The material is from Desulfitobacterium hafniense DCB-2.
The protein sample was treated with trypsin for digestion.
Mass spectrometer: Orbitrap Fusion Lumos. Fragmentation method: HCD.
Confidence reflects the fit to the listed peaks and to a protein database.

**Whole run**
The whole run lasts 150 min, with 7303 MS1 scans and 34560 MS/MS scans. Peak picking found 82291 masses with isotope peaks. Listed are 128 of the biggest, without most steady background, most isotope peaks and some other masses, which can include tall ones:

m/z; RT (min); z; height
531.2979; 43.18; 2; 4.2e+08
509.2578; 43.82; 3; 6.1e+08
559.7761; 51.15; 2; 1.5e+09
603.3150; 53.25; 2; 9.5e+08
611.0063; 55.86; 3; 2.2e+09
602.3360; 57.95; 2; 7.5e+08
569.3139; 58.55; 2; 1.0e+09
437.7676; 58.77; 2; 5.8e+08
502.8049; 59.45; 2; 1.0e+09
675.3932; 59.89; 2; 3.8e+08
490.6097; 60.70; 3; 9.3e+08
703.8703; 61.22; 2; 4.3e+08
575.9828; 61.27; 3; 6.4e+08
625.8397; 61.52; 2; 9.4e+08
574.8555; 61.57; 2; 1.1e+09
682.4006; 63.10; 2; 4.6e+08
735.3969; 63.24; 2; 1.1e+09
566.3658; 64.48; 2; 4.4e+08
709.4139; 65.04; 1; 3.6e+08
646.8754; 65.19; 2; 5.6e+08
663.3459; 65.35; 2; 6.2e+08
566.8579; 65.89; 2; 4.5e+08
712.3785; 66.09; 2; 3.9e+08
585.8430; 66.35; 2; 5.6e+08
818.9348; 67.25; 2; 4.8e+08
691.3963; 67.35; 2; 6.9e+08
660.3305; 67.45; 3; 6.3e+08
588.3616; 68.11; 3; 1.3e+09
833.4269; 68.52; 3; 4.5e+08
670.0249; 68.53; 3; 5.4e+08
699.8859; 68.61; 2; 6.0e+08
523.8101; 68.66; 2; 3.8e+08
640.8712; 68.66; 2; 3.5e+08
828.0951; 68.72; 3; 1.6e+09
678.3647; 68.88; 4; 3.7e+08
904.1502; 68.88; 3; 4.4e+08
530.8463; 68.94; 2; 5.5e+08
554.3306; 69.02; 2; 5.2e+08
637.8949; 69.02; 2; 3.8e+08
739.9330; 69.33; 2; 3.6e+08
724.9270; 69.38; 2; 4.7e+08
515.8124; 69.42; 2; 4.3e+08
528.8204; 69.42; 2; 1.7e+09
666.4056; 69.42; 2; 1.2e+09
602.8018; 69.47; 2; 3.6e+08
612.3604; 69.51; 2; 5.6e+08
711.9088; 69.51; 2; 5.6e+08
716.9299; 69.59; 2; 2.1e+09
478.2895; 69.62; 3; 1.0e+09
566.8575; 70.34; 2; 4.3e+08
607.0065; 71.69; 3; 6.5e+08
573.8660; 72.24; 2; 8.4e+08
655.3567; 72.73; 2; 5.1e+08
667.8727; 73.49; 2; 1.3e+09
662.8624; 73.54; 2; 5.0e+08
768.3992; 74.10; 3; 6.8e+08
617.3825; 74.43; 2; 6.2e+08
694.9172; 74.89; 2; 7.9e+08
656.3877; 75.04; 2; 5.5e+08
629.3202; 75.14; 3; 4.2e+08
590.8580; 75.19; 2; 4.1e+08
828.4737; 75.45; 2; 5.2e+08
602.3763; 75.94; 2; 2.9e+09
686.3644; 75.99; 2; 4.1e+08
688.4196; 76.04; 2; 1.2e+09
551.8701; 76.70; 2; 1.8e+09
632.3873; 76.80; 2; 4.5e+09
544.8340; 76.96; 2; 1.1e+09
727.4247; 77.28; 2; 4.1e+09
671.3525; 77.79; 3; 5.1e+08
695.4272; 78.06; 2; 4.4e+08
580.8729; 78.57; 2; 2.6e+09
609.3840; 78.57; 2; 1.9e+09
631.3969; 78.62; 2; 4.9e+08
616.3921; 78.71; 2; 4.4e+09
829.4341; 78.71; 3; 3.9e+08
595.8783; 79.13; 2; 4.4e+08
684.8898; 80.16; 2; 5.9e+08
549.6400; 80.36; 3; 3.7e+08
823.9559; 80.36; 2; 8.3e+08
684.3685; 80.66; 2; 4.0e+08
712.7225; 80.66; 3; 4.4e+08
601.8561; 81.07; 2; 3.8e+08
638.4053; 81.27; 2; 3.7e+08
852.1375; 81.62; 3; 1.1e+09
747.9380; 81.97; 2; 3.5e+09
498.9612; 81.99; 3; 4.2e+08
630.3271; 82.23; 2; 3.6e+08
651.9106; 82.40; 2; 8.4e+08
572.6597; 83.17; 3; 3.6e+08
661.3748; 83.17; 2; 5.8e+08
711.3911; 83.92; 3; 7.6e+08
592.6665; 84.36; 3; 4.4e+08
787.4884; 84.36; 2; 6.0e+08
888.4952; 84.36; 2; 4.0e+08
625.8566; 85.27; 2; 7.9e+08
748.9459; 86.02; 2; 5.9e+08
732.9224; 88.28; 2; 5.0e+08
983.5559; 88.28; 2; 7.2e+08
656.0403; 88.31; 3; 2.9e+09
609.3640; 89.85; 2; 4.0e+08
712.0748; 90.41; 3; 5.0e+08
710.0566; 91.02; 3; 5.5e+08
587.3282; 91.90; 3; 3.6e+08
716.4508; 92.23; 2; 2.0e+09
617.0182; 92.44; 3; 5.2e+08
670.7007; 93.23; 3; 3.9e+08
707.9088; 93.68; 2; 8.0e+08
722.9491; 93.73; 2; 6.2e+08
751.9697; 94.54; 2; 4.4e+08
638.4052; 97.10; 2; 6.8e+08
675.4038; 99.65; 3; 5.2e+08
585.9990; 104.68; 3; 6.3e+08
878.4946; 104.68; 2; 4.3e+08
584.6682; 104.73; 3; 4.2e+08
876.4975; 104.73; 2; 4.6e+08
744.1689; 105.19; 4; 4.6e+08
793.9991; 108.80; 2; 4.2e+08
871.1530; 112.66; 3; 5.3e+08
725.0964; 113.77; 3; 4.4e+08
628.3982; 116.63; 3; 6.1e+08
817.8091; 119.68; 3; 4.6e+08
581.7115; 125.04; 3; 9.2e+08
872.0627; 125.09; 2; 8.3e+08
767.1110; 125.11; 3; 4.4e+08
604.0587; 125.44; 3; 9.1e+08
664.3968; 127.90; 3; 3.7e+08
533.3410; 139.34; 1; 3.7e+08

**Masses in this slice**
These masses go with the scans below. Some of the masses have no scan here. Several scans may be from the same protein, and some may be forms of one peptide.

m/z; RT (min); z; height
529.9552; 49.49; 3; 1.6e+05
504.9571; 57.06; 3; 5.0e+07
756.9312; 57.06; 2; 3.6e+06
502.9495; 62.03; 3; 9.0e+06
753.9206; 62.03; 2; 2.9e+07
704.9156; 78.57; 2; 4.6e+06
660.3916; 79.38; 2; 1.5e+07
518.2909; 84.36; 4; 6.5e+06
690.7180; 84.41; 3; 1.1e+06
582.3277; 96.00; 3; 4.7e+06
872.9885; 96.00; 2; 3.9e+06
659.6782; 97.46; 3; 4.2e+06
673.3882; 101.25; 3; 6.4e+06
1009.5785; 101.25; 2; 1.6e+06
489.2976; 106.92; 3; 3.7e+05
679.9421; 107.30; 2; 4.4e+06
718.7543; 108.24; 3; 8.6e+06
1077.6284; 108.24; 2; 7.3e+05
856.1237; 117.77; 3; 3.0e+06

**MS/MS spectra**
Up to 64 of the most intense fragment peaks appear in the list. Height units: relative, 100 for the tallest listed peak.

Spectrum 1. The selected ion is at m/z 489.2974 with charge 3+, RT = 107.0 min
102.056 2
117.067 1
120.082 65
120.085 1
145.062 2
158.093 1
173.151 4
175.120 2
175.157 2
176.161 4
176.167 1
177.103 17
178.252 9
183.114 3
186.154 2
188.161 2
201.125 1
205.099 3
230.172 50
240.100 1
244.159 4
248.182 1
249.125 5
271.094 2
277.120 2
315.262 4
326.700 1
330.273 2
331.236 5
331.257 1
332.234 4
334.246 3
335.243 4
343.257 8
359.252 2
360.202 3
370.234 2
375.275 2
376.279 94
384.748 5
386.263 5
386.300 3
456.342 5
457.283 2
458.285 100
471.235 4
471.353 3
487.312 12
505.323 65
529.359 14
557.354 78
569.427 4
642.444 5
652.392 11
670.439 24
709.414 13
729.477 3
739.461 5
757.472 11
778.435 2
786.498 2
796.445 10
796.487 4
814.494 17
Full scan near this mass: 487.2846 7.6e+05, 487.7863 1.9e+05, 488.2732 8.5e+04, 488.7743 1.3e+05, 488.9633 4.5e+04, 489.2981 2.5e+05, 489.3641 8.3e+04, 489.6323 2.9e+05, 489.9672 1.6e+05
Rank 1: (tmt)-LDVLSGFEK(tmt)
Probability correct: 99%
Fragment ions: 102.056 is immonium E, 117.067 is int. SG-28, 120.082 is immonium F, 145.062 is int. SG, 177.103 is int. GF-28, 183.114 is int. LS-18, 201.125 is int. LS, 205.099 is int. GF, 230.172 is intact tag, 244.159 is y2-18^2, 249.125 is int. FE-28, 277.120 is int. FE, 315.262 is a1, 326.700 is y3^2, 343.257 is b1, 359.252 is y1-17, 376.279 is y1, 458.285 is b2, 487.312 is y2-18, 505.323 is y2, 529.359 is a3, 557.354 is b3, 642.444 is a4, 652.392 is y3, 670.439 is b4, 709.414 is y4, 729.477 is a5, 739.461 is b5-18, 757.472 is b5, 778.435 is y5-18, 786.498 is a6, 796.445 is y5, 796.487 is b6-18, 814.494 is b6

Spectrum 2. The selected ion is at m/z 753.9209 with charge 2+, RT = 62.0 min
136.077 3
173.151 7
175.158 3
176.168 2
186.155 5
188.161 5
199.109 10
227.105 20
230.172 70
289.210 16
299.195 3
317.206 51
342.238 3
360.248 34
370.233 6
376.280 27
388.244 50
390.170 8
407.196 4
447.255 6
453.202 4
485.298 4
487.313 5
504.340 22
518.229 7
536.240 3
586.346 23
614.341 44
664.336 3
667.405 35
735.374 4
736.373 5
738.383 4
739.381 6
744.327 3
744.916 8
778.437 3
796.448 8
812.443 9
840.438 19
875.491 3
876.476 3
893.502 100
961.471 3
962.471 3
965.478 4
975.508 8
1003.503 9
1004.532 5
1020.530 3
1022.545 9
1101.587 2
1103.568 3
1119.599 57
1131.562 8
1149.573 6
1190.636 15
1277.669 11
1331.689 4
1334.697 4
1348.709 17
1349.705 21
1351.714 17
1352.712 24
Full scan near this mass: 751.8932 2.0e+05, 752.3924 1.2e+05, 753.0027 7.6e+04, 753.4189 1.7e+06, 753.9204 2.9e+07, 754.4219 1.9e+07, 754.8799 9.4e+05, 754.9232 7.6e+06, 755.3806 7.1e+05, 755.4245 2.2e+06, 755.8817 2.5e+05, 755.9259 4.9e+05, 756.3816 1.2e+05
Rank 1: (tmt)-SAPEPEYQK(tmt)
Probability correct: 99%
Fragment ions: 136.077 is immonium Y, 199.109 is int. PE-28, 227.105 is int. PE, 230.172 is intact tag, 289.210 is a1, 317.206 is b1, 360.248 is a2, 370.233 is b2-18, 376.280 is y1, 388.244 is b2, 390.170 is int. PEY, 447.255 is y5^2, 453.202 is int. PEPE, 485.298 is b3, 487.313 is y2-17, 504.340 is y2, 518.229 is int. PEYQ, 586.346 is a4, 614.341 is b4, 667.405 is y3, 744.327 is int. PEPEYQ, 744.916 is precursor-18^2, 778.437 is y4-18, 796.448 is y4, 812.443 is a6, 840.438 is b6, 875.491 is y5-18, 876.476 is y5-17, 893.502 is y5, 975.508 is a7, 1003.503 is b7, 1004.532 is y6-18, 1022.545 is y6, 1101.587 is y7-18, 1103.568 is a8, 1119.599 is y7, 1131.562 is b8, 1190.636 is y8

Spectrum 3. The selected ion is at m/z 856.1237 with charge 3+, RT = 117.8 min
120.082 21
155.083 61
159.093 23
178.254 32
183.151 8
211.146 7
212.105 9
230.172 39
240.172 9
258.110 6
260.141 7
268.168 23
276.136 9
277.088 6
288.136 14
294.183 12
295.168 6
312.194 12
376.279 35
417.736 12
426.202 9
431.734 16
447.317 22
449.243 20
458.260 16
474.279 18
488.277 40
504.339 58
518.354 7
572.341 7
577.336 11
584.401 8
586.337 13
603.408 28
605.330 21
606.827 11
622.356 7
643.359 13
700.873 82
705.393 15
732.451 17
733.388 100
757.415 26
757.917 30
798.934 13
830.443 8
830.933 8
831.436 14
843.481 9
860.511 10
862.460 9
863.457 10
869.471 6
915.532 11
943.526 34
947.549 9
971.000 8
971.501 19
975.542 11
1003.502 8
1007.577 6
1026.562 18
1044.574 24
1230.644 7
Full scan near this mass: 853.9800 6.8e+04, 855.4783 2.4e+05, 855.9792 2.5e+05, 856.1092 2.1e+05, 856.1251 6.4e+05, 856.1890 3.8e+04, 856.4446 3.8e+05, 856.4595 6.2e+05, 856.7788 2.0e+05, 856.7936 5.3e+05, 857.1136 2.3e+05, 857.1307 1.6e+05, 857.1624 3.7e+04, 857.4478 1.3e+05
Rank 1: (tmt)-NNFQPITWEEAFQEVGAK(tmt)
Probability correct: 99%
Fragment ions: 120.082 is immonium F, 159.093 is immonium W, 230.172 is intact tag, 294.183 is int. PIT-18, 312.194 is int. PIT, 376.279 is y1, 447.317 is y2, 458.260 is b2, 504.339 is y3, 577.336 is a3, 603.408 is y4, 605.330 is b3, 705.393 is a4, 732.451 is y5, 733.388 is b4, 830.443 is b5, 843.481 is y6-17, 860.511 is y6, 915.532 is a6, 943.526 is b6, 1007.577 is y7, 1026.562 is b7-18, 1044.574 is b7

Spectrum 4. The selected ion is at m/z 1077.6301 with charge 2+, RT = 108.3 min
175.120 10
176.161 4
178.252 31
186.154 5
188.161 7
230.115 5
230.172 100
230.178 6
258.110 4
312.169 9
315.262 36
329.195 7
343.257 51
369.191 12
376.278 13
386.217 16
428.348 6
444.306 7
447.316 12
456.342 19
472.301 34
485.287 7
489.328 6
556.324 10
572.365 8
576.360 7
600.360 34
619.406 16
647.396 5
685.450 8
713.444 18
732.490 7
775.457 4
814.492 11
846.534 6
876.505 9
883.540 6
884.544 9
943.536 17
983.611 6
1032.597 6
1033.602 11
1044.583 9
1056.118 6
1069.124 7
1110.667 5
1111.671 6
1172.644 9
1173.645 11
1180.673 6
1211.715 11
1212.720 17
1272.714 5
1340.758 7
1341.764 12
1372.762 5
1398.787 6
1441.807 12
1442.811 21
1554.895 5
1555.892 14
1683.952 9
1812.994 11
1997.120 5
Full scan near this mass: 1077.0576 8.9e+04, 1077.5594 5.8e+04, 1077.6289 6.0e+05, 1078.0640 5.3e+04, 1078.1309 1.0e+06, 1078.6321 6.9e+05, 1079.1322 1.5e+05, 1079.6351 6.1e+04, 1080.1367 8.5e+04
Rank 1: (tmt)-IEQLTETQVTLIAVGPGR
Probability correct: 99%
Fragment ions: 175.120 is y1, 230.115 is int. TQ, 230.172 is intact tag, 258.110 is int. EQ, 312.169 is y3-17, 315.262 is a1, 329.195 is y3, 343.257 is b1, 369.191 is y4-17, 386.217 is y4, 444.306 is a2, 472.301 is b2, 485.287 is y5, 556.324 is y6, 572.365 is a3, 600.360 is b3, 685.450 is a4, 713.444 is b4, 814.492 is b5, 883.540 is y9, 943.536 is b6, 1044.583 is b7, 1110.667 is y11, 1111.671 is y11 iso1, 1172.644 is b8, 1173.645 is b8 iso1, 1211.715 is y12, 1340.758 is y13, 1372.762 is b10, 1441.807 is y14, 1554.895 is y15

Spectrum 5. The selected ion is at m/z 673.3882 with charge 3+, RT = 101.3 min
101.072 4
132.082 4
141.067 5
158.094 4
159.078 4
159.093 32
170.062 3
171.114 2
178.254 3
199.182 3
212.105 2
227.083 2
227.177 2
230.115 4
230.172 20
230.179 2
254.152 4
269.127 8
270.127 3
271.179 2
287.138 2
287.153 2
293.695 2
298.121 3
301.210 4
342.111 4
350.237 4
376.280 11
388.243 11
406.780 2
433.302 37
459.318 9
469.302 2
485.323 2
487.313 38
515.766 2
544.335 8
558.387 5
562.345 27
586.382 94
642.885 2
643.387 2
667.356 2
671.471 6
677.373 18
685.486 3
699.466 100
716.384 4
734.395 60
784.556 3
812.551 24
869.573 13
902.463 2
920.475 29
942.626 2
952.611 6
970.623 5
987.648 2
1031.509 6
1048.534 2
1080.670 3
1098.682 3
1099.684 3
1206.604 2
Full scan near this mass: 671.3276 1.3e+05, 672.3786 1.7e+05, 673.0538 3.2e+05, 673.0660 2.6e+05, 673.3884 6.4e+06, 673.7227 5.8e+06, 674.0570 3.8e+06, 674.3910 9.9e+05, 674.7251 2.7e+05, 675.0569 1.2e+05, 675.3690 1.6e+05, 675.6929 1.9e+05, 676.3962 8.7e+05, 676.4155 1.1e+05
Rank 1: (tmt)-ASVVLIGTQWGDEGK(tmt)
Probability correct: 99%
Fragment ions: 101.072 is immonium Q, 141.067 is int. GT-18, 159.078 is int. GT, 159.093 is immonium W, 171.114 is int. IG, 199.182 is int. LI-28, 212.105 is int. TQ-18, 227.177 is int. LI, 230.115 is int. TQ, 230.172 is intact tag, 269.127 is int. GTQ-18, 287.138 is int. GTQ, 301.210 is b1, 376.280 is y1, 388.243 is b2, 433.302 is y2, 459.318 is a3, 469.302 is b3-18, 487.313 is b3, 515.766 is y7-18^2, 544.335 is y3-18, 558.387 is a4, 562.345 is y3, 586.382 is b4, 671.471 is a5, 677.373 is y4, 699.466 is b5, 716.384 is y5-18, 734.395 is y5, 784.556 is a6, 812.551 is b6, 869.573 is b7, 902.463 is y6-18, 920.475 is y6, 942.626 is a8, 952.611 is b8-18, 970.623 is b8, 1031.509 is y7-17, 1048.534 is y7, 1080.670 is b9-18, 1098.682 is b9, 1099.684 is b9 iso1, 1206.604 is y9

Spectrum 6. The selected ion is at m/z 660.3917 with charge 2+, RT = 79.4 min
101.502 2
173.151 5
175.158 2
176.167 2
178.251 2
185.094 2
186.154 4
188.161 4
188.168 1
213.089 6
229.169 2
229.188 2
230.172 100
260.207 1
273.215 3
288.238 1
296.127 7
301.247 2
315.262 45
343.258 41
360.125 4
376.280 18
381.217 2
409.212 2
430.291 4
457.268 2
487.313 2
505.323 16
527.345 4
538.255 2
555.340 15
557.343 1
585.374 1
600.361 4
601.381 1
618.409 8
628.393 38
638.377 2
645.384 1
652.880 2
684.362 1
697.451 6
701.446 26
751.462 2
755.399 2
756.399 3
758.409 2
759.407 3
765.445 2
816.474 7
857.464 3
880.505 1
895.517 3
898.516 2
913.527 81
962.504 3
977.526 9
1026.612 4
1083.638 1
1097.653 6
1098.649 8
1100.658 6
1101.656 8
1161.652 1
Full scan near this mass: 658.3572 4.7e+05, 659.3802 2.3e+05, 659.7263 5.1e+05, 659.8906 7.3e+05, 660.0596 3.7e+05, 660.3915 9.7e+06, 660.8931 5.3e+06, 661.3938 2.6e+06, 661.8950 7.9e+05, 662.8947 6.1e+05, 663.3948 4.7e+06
Rank 1: (tmt)-IPDM(ox)IEK(tmt)
Probability correct: 99%
Fragment ions: 230.172 is intact tag, 315.262 is a1, 343.258 is b1, 360.125 is int. PDM(ox), 376.280 is y1, 487.313 is y2-18, 505.323 is y2, 527.345 is a3, 555.340 is b3, 601.381 is y3-17, 618.409 is y3, 628.393 is precursor-64^2, 638.377 is b4-64, 684.362 is b4-18, 701.446 is y4-64, 751.462 is b5-64, 765.445 is y4, 816.474 is y5-64, 880.505 is b6-64, 913.527 is y6-64, 977.526 is y6

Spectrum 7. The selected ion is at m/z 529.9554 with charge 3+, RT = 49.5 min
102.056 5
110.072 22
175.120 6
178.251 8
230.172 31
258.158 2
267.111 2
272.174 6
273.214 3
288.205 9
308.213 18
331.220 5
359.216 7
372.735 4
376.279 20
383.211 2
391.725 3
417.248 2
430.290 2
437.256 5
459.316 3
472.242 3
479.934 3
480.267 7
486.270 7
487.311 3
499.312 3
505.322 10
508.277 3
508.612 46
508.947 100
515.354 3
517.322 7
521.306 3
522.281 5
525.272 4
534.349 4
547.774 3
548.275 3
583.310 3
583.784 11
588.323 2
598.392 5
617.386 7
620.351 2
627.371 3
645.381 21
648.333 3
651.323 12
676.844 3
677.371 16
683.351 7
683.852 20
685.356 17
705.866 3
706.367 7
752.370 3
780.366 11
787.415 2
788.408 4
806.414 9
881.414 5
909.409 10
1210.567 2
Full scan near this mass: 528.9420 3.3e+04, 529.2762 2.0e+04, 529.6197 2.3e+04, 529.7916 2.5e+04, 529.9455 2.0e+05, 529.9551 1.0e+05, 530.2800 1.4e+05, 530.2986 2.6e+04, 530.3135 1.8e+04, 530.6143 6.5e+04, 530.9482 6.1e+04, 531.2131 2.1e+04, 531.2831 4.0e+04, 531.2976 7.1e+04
Rank 1: (tmt)-ISSQHEGDEK(tmt)
Probability correct: 99%
Fragment ions: 102.056 is immonium E, 110.072 is immonium H, 230.172 is intact tag, 376.279 is y1, 383.211 is b5-17^2, 391.725 is b5^2, 430.290 is b2, 472.242 is y6^2, 487.311 is y2-18, 499.312 is b3-18, 505.322 is y2, 517.322 is b3, 617.386 is a4, 620.351 is y3, 627.371 is b4-18, 645.381 is b4, 677.371 is y4, 788.408 is y5-18, 806.414 is y5

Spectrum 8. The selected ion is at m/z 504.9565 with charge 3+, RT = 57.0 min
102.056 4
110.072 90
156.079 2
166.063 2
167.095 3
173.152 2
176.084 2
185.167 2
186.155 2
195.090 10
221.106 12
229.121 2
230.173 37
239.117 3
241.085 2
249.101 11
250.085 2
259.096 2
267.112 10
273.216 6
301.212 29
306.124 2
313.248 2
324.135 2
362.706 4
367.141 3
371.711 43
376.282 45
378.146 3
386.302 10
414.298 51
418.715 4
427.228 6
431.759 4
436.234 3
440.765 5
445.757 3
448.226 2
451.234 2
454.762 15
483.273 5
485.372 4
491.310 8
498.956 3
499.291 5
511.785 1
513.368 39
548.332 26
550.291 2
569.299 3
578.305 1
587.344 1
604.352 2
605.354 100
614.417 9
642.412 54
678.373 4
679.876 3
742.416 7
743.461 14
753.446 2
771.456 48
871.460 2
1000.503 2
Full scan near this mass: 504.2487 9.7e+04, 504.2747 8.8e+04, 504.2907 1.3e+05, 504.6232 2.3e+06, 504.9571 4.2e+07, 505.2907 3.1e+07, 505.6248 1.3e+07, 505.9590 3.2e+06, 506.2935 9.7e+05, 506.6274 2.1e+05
Rank 1: (tmt)-AIVEEHGGDK(tmt)
Probability correct: 99%
Fragment ions: 102.056 is immonium E, 110.072 is immonium H, 167.095 is int. HG-28, 195.090 is int. HG, 229.121 is int. VE, 230.173 is intact tag, 239.117 is int. EH-28, 241.085 is int. EE-18, 249.101 is int. EH-18, 259.096 is int. EE, 267.112 is int. EH, 273.216 is a1, 301.212 is b1, 306.124 is int. EHG-18, 324.135 is int. EHG, 362.706 is y5-18^2, 367.141 is int. HGGD, 371.711 is y5^2, 376.282 is y1, 386.302 is a2, 414.298 is b2, 427.228 is y6-18^2, 436.234 is y6^2, 445.757 is b6-18^2, 454.762 is b6^2, 483.273 is b7^2, 485.372 is a3, 491.310 is y2, 498.956 is precursor-18^3, 499.291 is precursor-18^3 iso1, 511.785 is b8^2, 513.368 is b3, 548.332 is y3, 550.291 is y8^2, 569.299 is b9^2, 587.344 is y4-18, 605.354 is y4, 614.417 is a4, 642.412 is b4, 742.416 is y5, 743.461 is a5, 753.446 is b5-18, 771.456 is b5, 871.460 is y6, 1000.503 is y7

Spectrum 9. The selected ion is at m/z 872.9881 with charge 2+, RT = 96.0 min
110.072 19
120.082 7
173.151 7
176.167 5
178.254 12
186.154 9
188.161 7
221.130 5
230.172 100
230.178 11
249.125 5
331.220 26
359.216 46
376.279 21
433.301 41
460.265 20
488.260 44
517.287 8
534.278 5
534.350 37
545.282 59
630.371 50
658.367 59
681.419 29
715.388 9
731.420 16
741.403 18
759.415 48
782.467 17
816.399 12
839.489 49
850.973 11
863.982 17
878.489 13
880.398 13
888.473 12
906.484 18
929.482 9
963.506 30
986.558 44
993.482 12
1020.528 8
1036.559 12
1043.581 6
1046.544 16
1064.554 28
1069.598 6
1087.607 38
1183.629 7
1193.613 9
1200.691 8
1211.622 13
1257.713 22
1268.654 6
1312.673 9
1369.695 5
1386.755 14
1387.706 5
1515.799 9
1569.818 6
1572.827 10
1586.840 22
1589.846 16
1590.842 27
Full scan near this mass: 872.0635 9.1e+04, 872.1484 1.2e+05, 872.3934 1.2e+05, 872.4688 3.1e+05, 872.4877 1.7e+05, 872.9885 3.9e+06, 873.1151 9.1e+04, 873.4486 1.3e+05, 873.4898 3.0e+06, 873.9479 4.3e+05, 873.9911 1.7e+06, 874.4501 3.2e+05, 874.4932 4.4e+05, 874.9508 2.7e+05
Rank 1: (tmt)-EEGLTFGTFTGK(tmt)
Probability correct: 99%
Fragment ions: 120.082 is immonium F, 221.130 is int. TF-28, 230.172 is intact tag, 249.125 is int. TF, 331.220 is a1, 359.216 is b1, 376.279 is y1, 433.301 is y2, 460.265 is a2, 488.260 is b2, 517.287 is a3, 534.350 is y3, 545.282 is b3, 630.371 is a4, 658.367 is b4, 681.419 is y4, 731.420 is a5, 741.403 is b5-18, 759.415 is b5, 782.467 is y5, 839.489 is y6, 863.982 is precursor-18^2, 878.489 is a6, 888.473 is b6-18, 906.484 is b6, 963.506 is b7, 986.558 is y7, 1036.559 is a8, 1046.544 is b8-18, 1064.554 is b8, 1069.598 is y8-18, 1087.607 is y8, 1183.629 is a9, 1193.613 is b9-18, 1200.691 is y9, 1211.622 is b9, 1257.713 is y10, 1312.673 is b10, 1369.695 is b11, 1386.755 is y11

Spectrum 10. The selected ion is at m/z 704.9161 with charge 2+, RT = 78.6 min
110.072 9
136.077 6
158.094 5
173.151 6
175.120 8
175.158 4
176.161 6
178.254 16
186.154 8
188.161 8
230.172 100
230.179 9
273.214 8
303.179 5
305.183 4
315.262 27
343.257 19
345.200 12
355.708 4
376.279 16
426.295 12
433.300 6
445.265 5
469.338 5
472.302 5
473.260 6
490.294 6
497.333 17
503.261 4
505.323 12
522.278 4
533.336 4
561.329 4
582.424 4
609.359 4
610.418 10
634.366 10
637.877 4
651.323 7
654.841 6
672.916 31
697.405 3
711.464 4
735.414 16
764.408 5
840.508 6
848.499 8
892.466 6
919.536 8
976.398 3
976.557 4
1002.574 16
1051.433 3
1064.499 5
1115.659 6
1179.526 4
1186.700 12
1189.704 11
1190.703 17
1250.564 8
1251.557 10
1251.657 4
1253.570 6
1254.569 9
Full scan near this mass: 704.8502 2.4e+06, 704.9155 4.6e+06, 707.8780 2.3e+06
Rank 1: (tmt)-LM(ox)AITEEK(tmt)
Probability correct: 99%
Fragment ions: 230.172 is intact tag, 315.262 is a1, 343.257 is b1, 376.279 is y1, 426.295 is b2-64, 490.294 is b2, 497.333 is b3-64, 505.323 is y2, 533.336 is a3, 561.329 is b3, 610.418 is b4-64, 634.366 is y3, 672.916 is precursor-64^2, 711.464 is b5-64, 735.414 is y4, 840.508 is b6-64, 848.499 is y5, 919.536 is y6, 1002.574 is y7-64

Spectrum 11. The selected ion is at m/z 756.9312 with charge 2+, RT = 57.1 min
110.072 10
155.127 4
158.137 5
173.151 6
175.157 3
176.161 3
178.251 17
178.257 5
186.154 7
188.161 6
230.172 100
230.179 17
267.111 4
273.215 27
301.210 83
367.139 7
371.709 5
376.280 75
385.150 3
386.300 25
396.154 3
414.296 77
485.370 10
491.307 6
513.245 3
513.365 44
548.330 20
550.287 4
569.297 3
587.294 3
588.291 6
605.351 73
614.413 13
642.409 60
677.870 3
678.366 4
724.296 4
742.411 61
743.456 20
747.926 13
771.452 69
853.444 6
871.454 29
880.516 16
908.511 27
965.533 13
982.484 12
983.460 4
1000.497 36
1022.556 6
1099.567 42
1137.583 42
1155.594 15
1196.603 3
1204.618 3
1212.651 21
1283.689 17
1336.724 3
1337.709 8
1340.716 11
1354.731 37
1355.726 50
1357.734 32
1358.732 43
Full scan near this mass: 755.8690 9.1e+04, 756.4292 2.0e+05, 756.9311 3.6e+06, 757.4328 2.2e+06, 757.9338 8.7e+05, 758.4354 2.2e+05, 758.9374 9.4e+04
The same neutral mass as scan 8, at another charge and at about the same time. Shared peaks include scan 8's y2, y3, y4, y5, y5^2, y6, y7 and y8^2.
Rank 1: (tmt)-AIVEEHGGDK(tmt)
Probability correct: 99%
Fragment ions: 110.072 is immonium H, 230.172 is intact tag, 267.111 is int. EH, 273.215 is a1, 301.210 is b1, 367.139 is int. HGGD, 371.709 is y5^2, 376.280 is y1, 386.300 is a2, 396.154 is int. EEH, 414.296 is b2, 485.370 is a3, 491.307 is y2, 513.365 is b3, 548.330 is y3, 550.287 is y8^2, 569.297 is b9^2, 605.351 is y4, 614.413 is a4, 642.409 is b4, 742.411 is y5, 743.456 is a5, 747.926 is precursor-18^2, 771.452 is b5, 853.444 is y6-18, 871.454 is y6, 880.516 is a6, 908.511 is b6, 965.533 is b7, 982.484 is y7-18, 1000.497 is y7, 1022.556 is b8, 1099.567 is y8, 1137.583 is b9, 1212.651 is y9

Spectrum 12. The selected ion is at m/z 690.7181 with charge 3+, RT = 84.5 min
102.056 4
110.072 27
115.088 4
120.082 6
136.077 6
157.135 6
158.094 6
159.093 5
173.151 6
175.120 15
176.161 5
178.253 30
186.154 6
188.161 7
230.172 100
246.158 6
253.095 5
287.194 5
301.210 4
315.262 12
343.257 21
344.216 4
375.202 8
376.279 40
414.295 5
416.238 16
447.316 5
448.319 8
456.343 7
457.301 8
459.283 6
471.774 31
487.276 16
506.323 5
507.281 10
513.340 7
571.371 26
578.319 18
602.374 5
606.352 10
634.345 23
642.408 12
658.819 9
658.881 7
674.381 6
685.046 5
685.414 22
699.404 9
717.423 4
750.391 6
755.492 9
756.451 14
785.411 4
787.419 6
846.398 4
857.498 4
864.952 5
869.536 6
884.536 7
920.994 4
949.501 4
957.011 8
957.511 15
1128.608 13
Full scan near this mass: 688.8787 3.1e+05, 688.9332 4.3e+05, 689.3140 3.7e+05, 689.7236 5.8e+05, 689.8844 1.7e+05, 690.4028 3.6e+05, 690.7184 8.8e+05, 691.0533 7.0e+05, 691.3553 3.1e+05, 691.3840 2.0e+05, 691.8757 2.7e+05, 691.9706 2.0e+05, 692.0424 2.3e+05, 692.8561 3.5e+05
Rank 1: (tmt)-LLDALEEDSRGEHK(tmt)
Probability correct: 99%
Fragment ions: 102.056 is immonium E, 110.072 is immonium H, 230.172 is intact tag, 315.262 is a1, 343.257 is b1, 376.279 is y1, 456.343 is b2, 471.774 is y6^2, 513.340 is y2, 571.371 is b3, 642.408 is b4, 685.046 is precursor-17^3, 699.404 is y4, 750.391 is y11^2, 755.492 is b5, 884.536 is b6, 1128.608 is b8

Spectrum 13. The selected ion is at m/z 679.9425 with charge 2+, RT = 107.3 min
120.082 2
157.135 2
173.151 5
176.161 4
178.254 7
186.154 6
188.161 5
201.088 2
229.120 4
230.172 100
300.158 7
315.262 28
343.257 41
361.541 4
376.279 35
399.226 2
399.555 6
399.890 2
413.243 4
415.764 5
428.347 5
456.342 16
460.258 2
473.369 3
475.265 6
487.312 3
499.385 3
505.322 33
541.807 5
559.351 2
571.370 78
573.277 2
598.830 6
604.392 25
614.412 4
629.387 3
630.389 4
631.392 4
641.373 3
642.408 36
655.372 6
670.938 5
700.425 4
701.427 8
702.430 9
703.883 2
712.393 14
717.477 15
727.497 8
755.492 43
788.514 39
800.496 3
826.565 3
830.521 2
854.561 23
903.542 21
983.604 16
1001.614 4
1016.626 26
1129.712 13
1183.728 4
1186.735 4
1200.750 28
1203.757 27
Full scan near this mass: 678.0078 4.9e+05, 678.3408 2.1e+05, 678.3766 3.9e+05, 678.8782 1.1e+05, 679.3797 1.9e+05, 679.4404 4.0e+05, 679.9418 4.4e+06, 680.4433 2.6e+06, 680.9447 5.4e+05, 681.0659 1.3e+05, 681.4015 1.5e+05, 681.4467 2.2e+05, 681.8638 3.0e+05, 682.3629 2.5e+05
Rank 1: (tmt)-LLDALVEK(tmt)
Probability correct: 99%
Fragment ions: 229.120 is int. LD, 230.172 is intact tag, 300.158 is int. LDA, 315.262 is a1, 343.257 is b1, 376.279 is y1, 399.226 is int. DALV, 413.243 is int. LDAL, 428.347 is a2, 456.342 is b2, 487.312 is y2-18, 505.322 is y2, 571.370 is b3, 604.392 is y3, 614.412 is a4, 642.408 is b4, 670.938 is precursor-18^2, 717.477 is y4, 727.497 is a5, 755.492 is b5, 788.514 is y5, 826.565 is a6, 854.561 is b6, 903.542 is y6, 983.604 is b7, 1016.626 is y7

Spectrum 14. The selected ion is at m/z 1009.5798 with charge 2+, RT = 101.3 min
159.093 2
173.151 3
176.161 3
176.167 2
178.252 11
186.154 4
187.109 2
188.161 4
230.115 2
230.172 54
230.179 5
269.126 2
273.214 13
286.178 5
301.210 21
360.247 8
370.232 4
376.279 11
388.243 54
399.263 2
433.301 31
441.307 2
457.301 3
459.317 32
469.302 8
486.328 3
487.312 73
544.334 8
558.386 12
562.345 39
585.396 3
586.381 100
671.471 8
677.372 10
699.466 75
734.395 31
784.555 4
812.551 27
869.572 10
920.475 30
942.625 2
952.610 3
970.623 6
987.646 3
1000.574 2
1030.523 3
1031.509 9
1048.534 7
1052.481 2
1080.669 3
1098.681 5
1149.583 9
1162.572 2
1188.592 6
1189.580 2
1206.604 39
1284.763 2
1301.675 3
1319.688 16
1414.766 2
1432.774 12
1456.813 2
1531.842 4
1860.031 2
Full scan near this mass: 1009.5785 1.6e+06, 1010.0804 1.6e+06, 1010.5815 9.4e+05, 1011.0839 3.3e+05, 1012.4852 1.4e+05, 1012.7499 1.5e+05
The same neutral mass as scan 5, at another charge and at about the same time. Shared peaks include that scan's y1, y2, y3, y4, y5, y6, y7 and y9.
Rank 1: (tmt)-ASVVLIGTQWGDEGK(tmt)
Probability correct: 99%
Fragment ions: 159.093 is immonium W, 187.109 is int. SV, 230.115 is int. TQ, 230.172 is intact tag, 273.214 is a1, 286.178 is int. SVV, 301.210 is b1, 360.247 is a2, 370.232 is b2-18, 376.279 is y1, 388.243 is b2, 399.263 is int. SVVL, 433.301 is y2, 459.317 is a3, 469.302 is b3-18, 487.312 is b3, 544.334 is y3-18, 558.386 is a4, 562.345 is y3, 586.381 is b4, 671.471 is a5, 677.372 is y4, 699.466 is b5, 734.395 is y5, 784.555 is a6, 812.551 is b6, 869.572 is b7, 920.475 is y6, 942.625 is a8, 952.610 is b8-18, 970.623 is b8, 1000.574 is precursor-18^2, 1030.523 is y7-18, 1031.509 is y7-17, 1048.534 is y7, 1080.669 is b9-18, 1098.681 is b9, 1149.583 is y8, 1188.592 is y9-18, 1189.580 is y9-17, 1206.604 is y9, 1284.763 is b10, 1301.675 is y10-18, 1319.688 is y10, 1414.766 is y11-18, 1432.774 is y11, 1456.813 is b12, 1531.842 is y12

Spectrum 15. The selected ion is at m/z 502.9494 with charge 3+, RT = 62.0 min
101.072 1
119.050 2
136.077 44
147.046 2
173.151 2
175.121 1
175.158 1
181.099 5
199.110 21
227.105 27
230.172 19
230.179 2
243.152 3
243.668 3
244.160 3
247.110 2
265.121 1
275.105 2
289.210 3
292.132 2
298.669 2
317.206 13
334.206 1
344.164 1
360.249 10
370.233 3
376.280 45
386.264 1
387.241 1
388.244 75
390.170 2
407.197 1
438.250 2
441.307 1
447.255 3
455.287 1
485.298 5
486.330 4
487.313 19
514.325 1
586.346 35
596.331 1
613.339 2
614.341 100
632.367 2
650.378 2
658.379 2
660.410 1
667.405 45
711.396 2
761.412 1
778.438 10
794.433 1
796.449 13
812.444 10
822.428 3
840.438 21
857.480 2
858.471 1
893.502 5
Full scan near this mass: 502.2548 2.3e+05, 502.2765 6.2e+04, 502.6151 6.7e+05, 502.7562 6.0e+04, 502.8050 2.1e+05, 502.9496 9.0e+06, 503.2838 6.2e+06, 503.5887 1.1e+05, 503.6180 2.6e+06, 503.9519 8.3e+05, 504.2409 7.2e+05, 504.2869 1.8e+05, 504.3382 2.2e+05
Same neutral mass as scan 2, in a different charge state and at about the same time. Recurring here: scan 2's b3, b4, b6, y1, y3, y4, y5 and y5^2.
Rank 1: (tmt)-SAPEPEYQK(tmt)
Probability correct: 99%
Fragment ions: 101.072 is immonium Q, 136.077 is immonium Y, 199.110 is int. PE-28, 227.105 is int. PE, 230.172 is intact tag, 244.160 is y2-17^2, 289.210 is a1, 292.132 is int. YQ, 317.206 is b1, 334.206 is y3^2, 360.249 is a2, 370.233 is b2-18, 376.280 is y1, 388.244 is b2, 390.170 is int. PEY, 438.250 is y5-18^2, 447.255 is y5^2, 485.298 is b3, 486.330 is y2-18, 487.313 is y2-17, 586.346 is a4, 596.331 is b4-18, 614.341 is b4, 650.378 is y3-17, 667.405 is y3, 711.396 is b5, 778.438 is y4-18, 796.449 is y4, 812.444 is a6, 822.428 is b6-18, 840.438 is b6, 893.502 is y5

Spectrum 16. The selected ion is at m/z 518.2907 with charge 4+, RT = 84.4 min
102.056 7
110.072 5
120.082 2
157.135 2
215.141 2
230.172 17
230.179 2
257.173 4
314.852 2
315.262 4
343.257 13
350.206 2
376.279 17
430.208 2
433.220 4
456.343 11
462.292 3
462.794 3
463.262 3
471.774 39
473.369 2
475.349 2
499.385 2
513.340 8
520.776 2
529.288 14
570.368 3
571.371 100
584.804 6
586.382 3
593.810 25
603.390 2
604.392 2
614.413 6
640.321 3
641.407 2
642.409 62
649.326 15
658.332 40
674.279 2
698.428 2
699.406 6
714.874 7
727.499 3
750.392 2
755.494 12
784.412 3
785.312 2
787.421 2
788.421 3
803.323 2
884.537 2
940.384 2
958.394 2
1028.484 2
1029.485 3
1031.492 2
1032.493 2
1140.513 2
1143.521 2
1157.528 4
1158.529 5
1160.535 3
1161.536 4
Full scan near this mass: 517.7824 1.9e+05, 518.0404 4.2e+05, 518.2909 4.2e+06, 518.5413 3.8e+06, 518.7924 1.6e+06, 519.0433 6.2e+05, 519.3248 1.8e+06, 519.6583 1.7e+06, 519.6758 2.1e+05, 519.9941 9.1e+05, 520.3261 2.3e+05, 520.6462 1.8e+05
The same neutral mass as scan 12, at another charge and at about the same time. Shared peaks include that scan's b4, b5, b6, y1, y2, y4, y6^2 and y11^2.
Rank 1: (tmt)-LLDALEEDSRGEHK(tmt)
Probability correct: 99%
Fragment ions: 102.056 is immonium E, 110.072 is immonium H, 230.172 is intact tag, 257.173 is y2^2, 314.852 is y6^3, 315.262 is a1, 343.257 is b1, 350.206 is y4^2, 376.279 is y1, 430.208 is int. SRGE, 456.343 is b2, 463.262 is y6-17^2, 471.774 is y6^2, 513.340 is y2, 520.776 is y7-17^2, 529.288 is y7^2, 571.371 is b3, 584.804 is y8-18^2, 593.810 is y8^2, 614.413 is a4, 642.409 is b4, 649.326 is y9-18^2, 658.332 is y9^2, 699.406 is y4, 727.499 is a5, 750.392 is y11^2, 755.494 is b5, 884.537 is b6

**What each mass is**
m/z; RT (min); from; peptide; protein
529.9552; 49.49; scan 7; (tmt)-ISSQHEGDEK(tmt); DNA 3'-5' helicase (B8FV60)
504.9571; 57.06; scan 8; (tmt)-AIVEEHGGDK(tmt); Formate dehydrogenase (B8FP36)
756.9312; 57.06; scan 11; (tmt)-AIVEEHGGDK(tmt); Formate dehydrogenase (B8FP36)
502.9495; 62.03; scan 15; (tmt)-SAPEPEYQK(tmt); Formate dehydrogenase (B8FP36)
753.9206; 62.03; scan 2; (tmt)-SAPEPEYQK(tmt); Formate dehydrogenase (B8FP36)
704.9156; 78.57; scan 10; (tmt)-LM(ox)AITEEK(tmt); Formate dehydrogenase (B8FP36)
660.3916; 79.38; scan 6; (tmt)-IPDM(ox)IEK(tmt); Formate dehydrogenase (B8FP36)
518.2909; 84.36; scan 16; (tmt)-LLDALEEDSRGEHK(tmt); purA
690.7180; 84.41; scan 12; (tmt)-LLDALEEDSRGEHK(tmt); purA
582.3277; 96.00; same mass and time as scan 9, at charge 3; (tmt)-EEGLTFGTFTGK(tmt); Formate dehydrogenase (B8FP36)
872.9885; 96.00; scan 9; (tmt)-EEGLTFGTFTGK(tmt); Formate dehydrogenase (B8FP36)
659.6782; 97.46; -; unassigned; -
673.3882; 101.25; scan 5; (tmt)-ASVVLIGTQWGDEGK(tmt); purA
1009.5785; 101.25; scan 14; (tmt)-ASVVLIGTQWGDEGK(tmt); purA
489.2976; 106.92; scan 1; (tmt)-LDVLSGFEK(tmt); purA
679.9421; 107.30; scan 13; (tmt)-LLDALVEK(tmt); DNA 3'-5' helicase (B8FV60)
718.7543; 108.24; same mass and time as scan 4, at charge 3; (tmt)-IEQLTETQVTLIAVGPGR; purA
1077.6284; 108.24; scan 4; (tmt)-IEQLTETQVTLIAVGPGR; purA
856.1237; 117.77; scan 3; (tmt)-NNFQPITWEEAFQEVGAK(tmt); Formate dehydrogenase (B8FP36)

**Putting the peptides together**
- Scans 1, 4, 5, 12, 14 and 16: 4 peptides of Adenylosuccinate synthetase (purA, B8G0I5). These scans cover residues 2-16, 111-124, 331-339 and 400-417 of its 427 residues.
- Scans 2, 3, 6, 8, 9, 10, 11 and 15: 6 peptides of Formate dehydrogenase (Dhaf_1509, B8FP36). These scans cover residues 111-128, 131-140, 408-414, 430-438, 562-573 and 626-633 of its 732 residues.
- Scans 7 and 13: 2 peptides of DNA 3'-5' helicase (Dhaf_0641, B8FV60). These scans cover residues 13-22 and 445-452 of its 602 residues.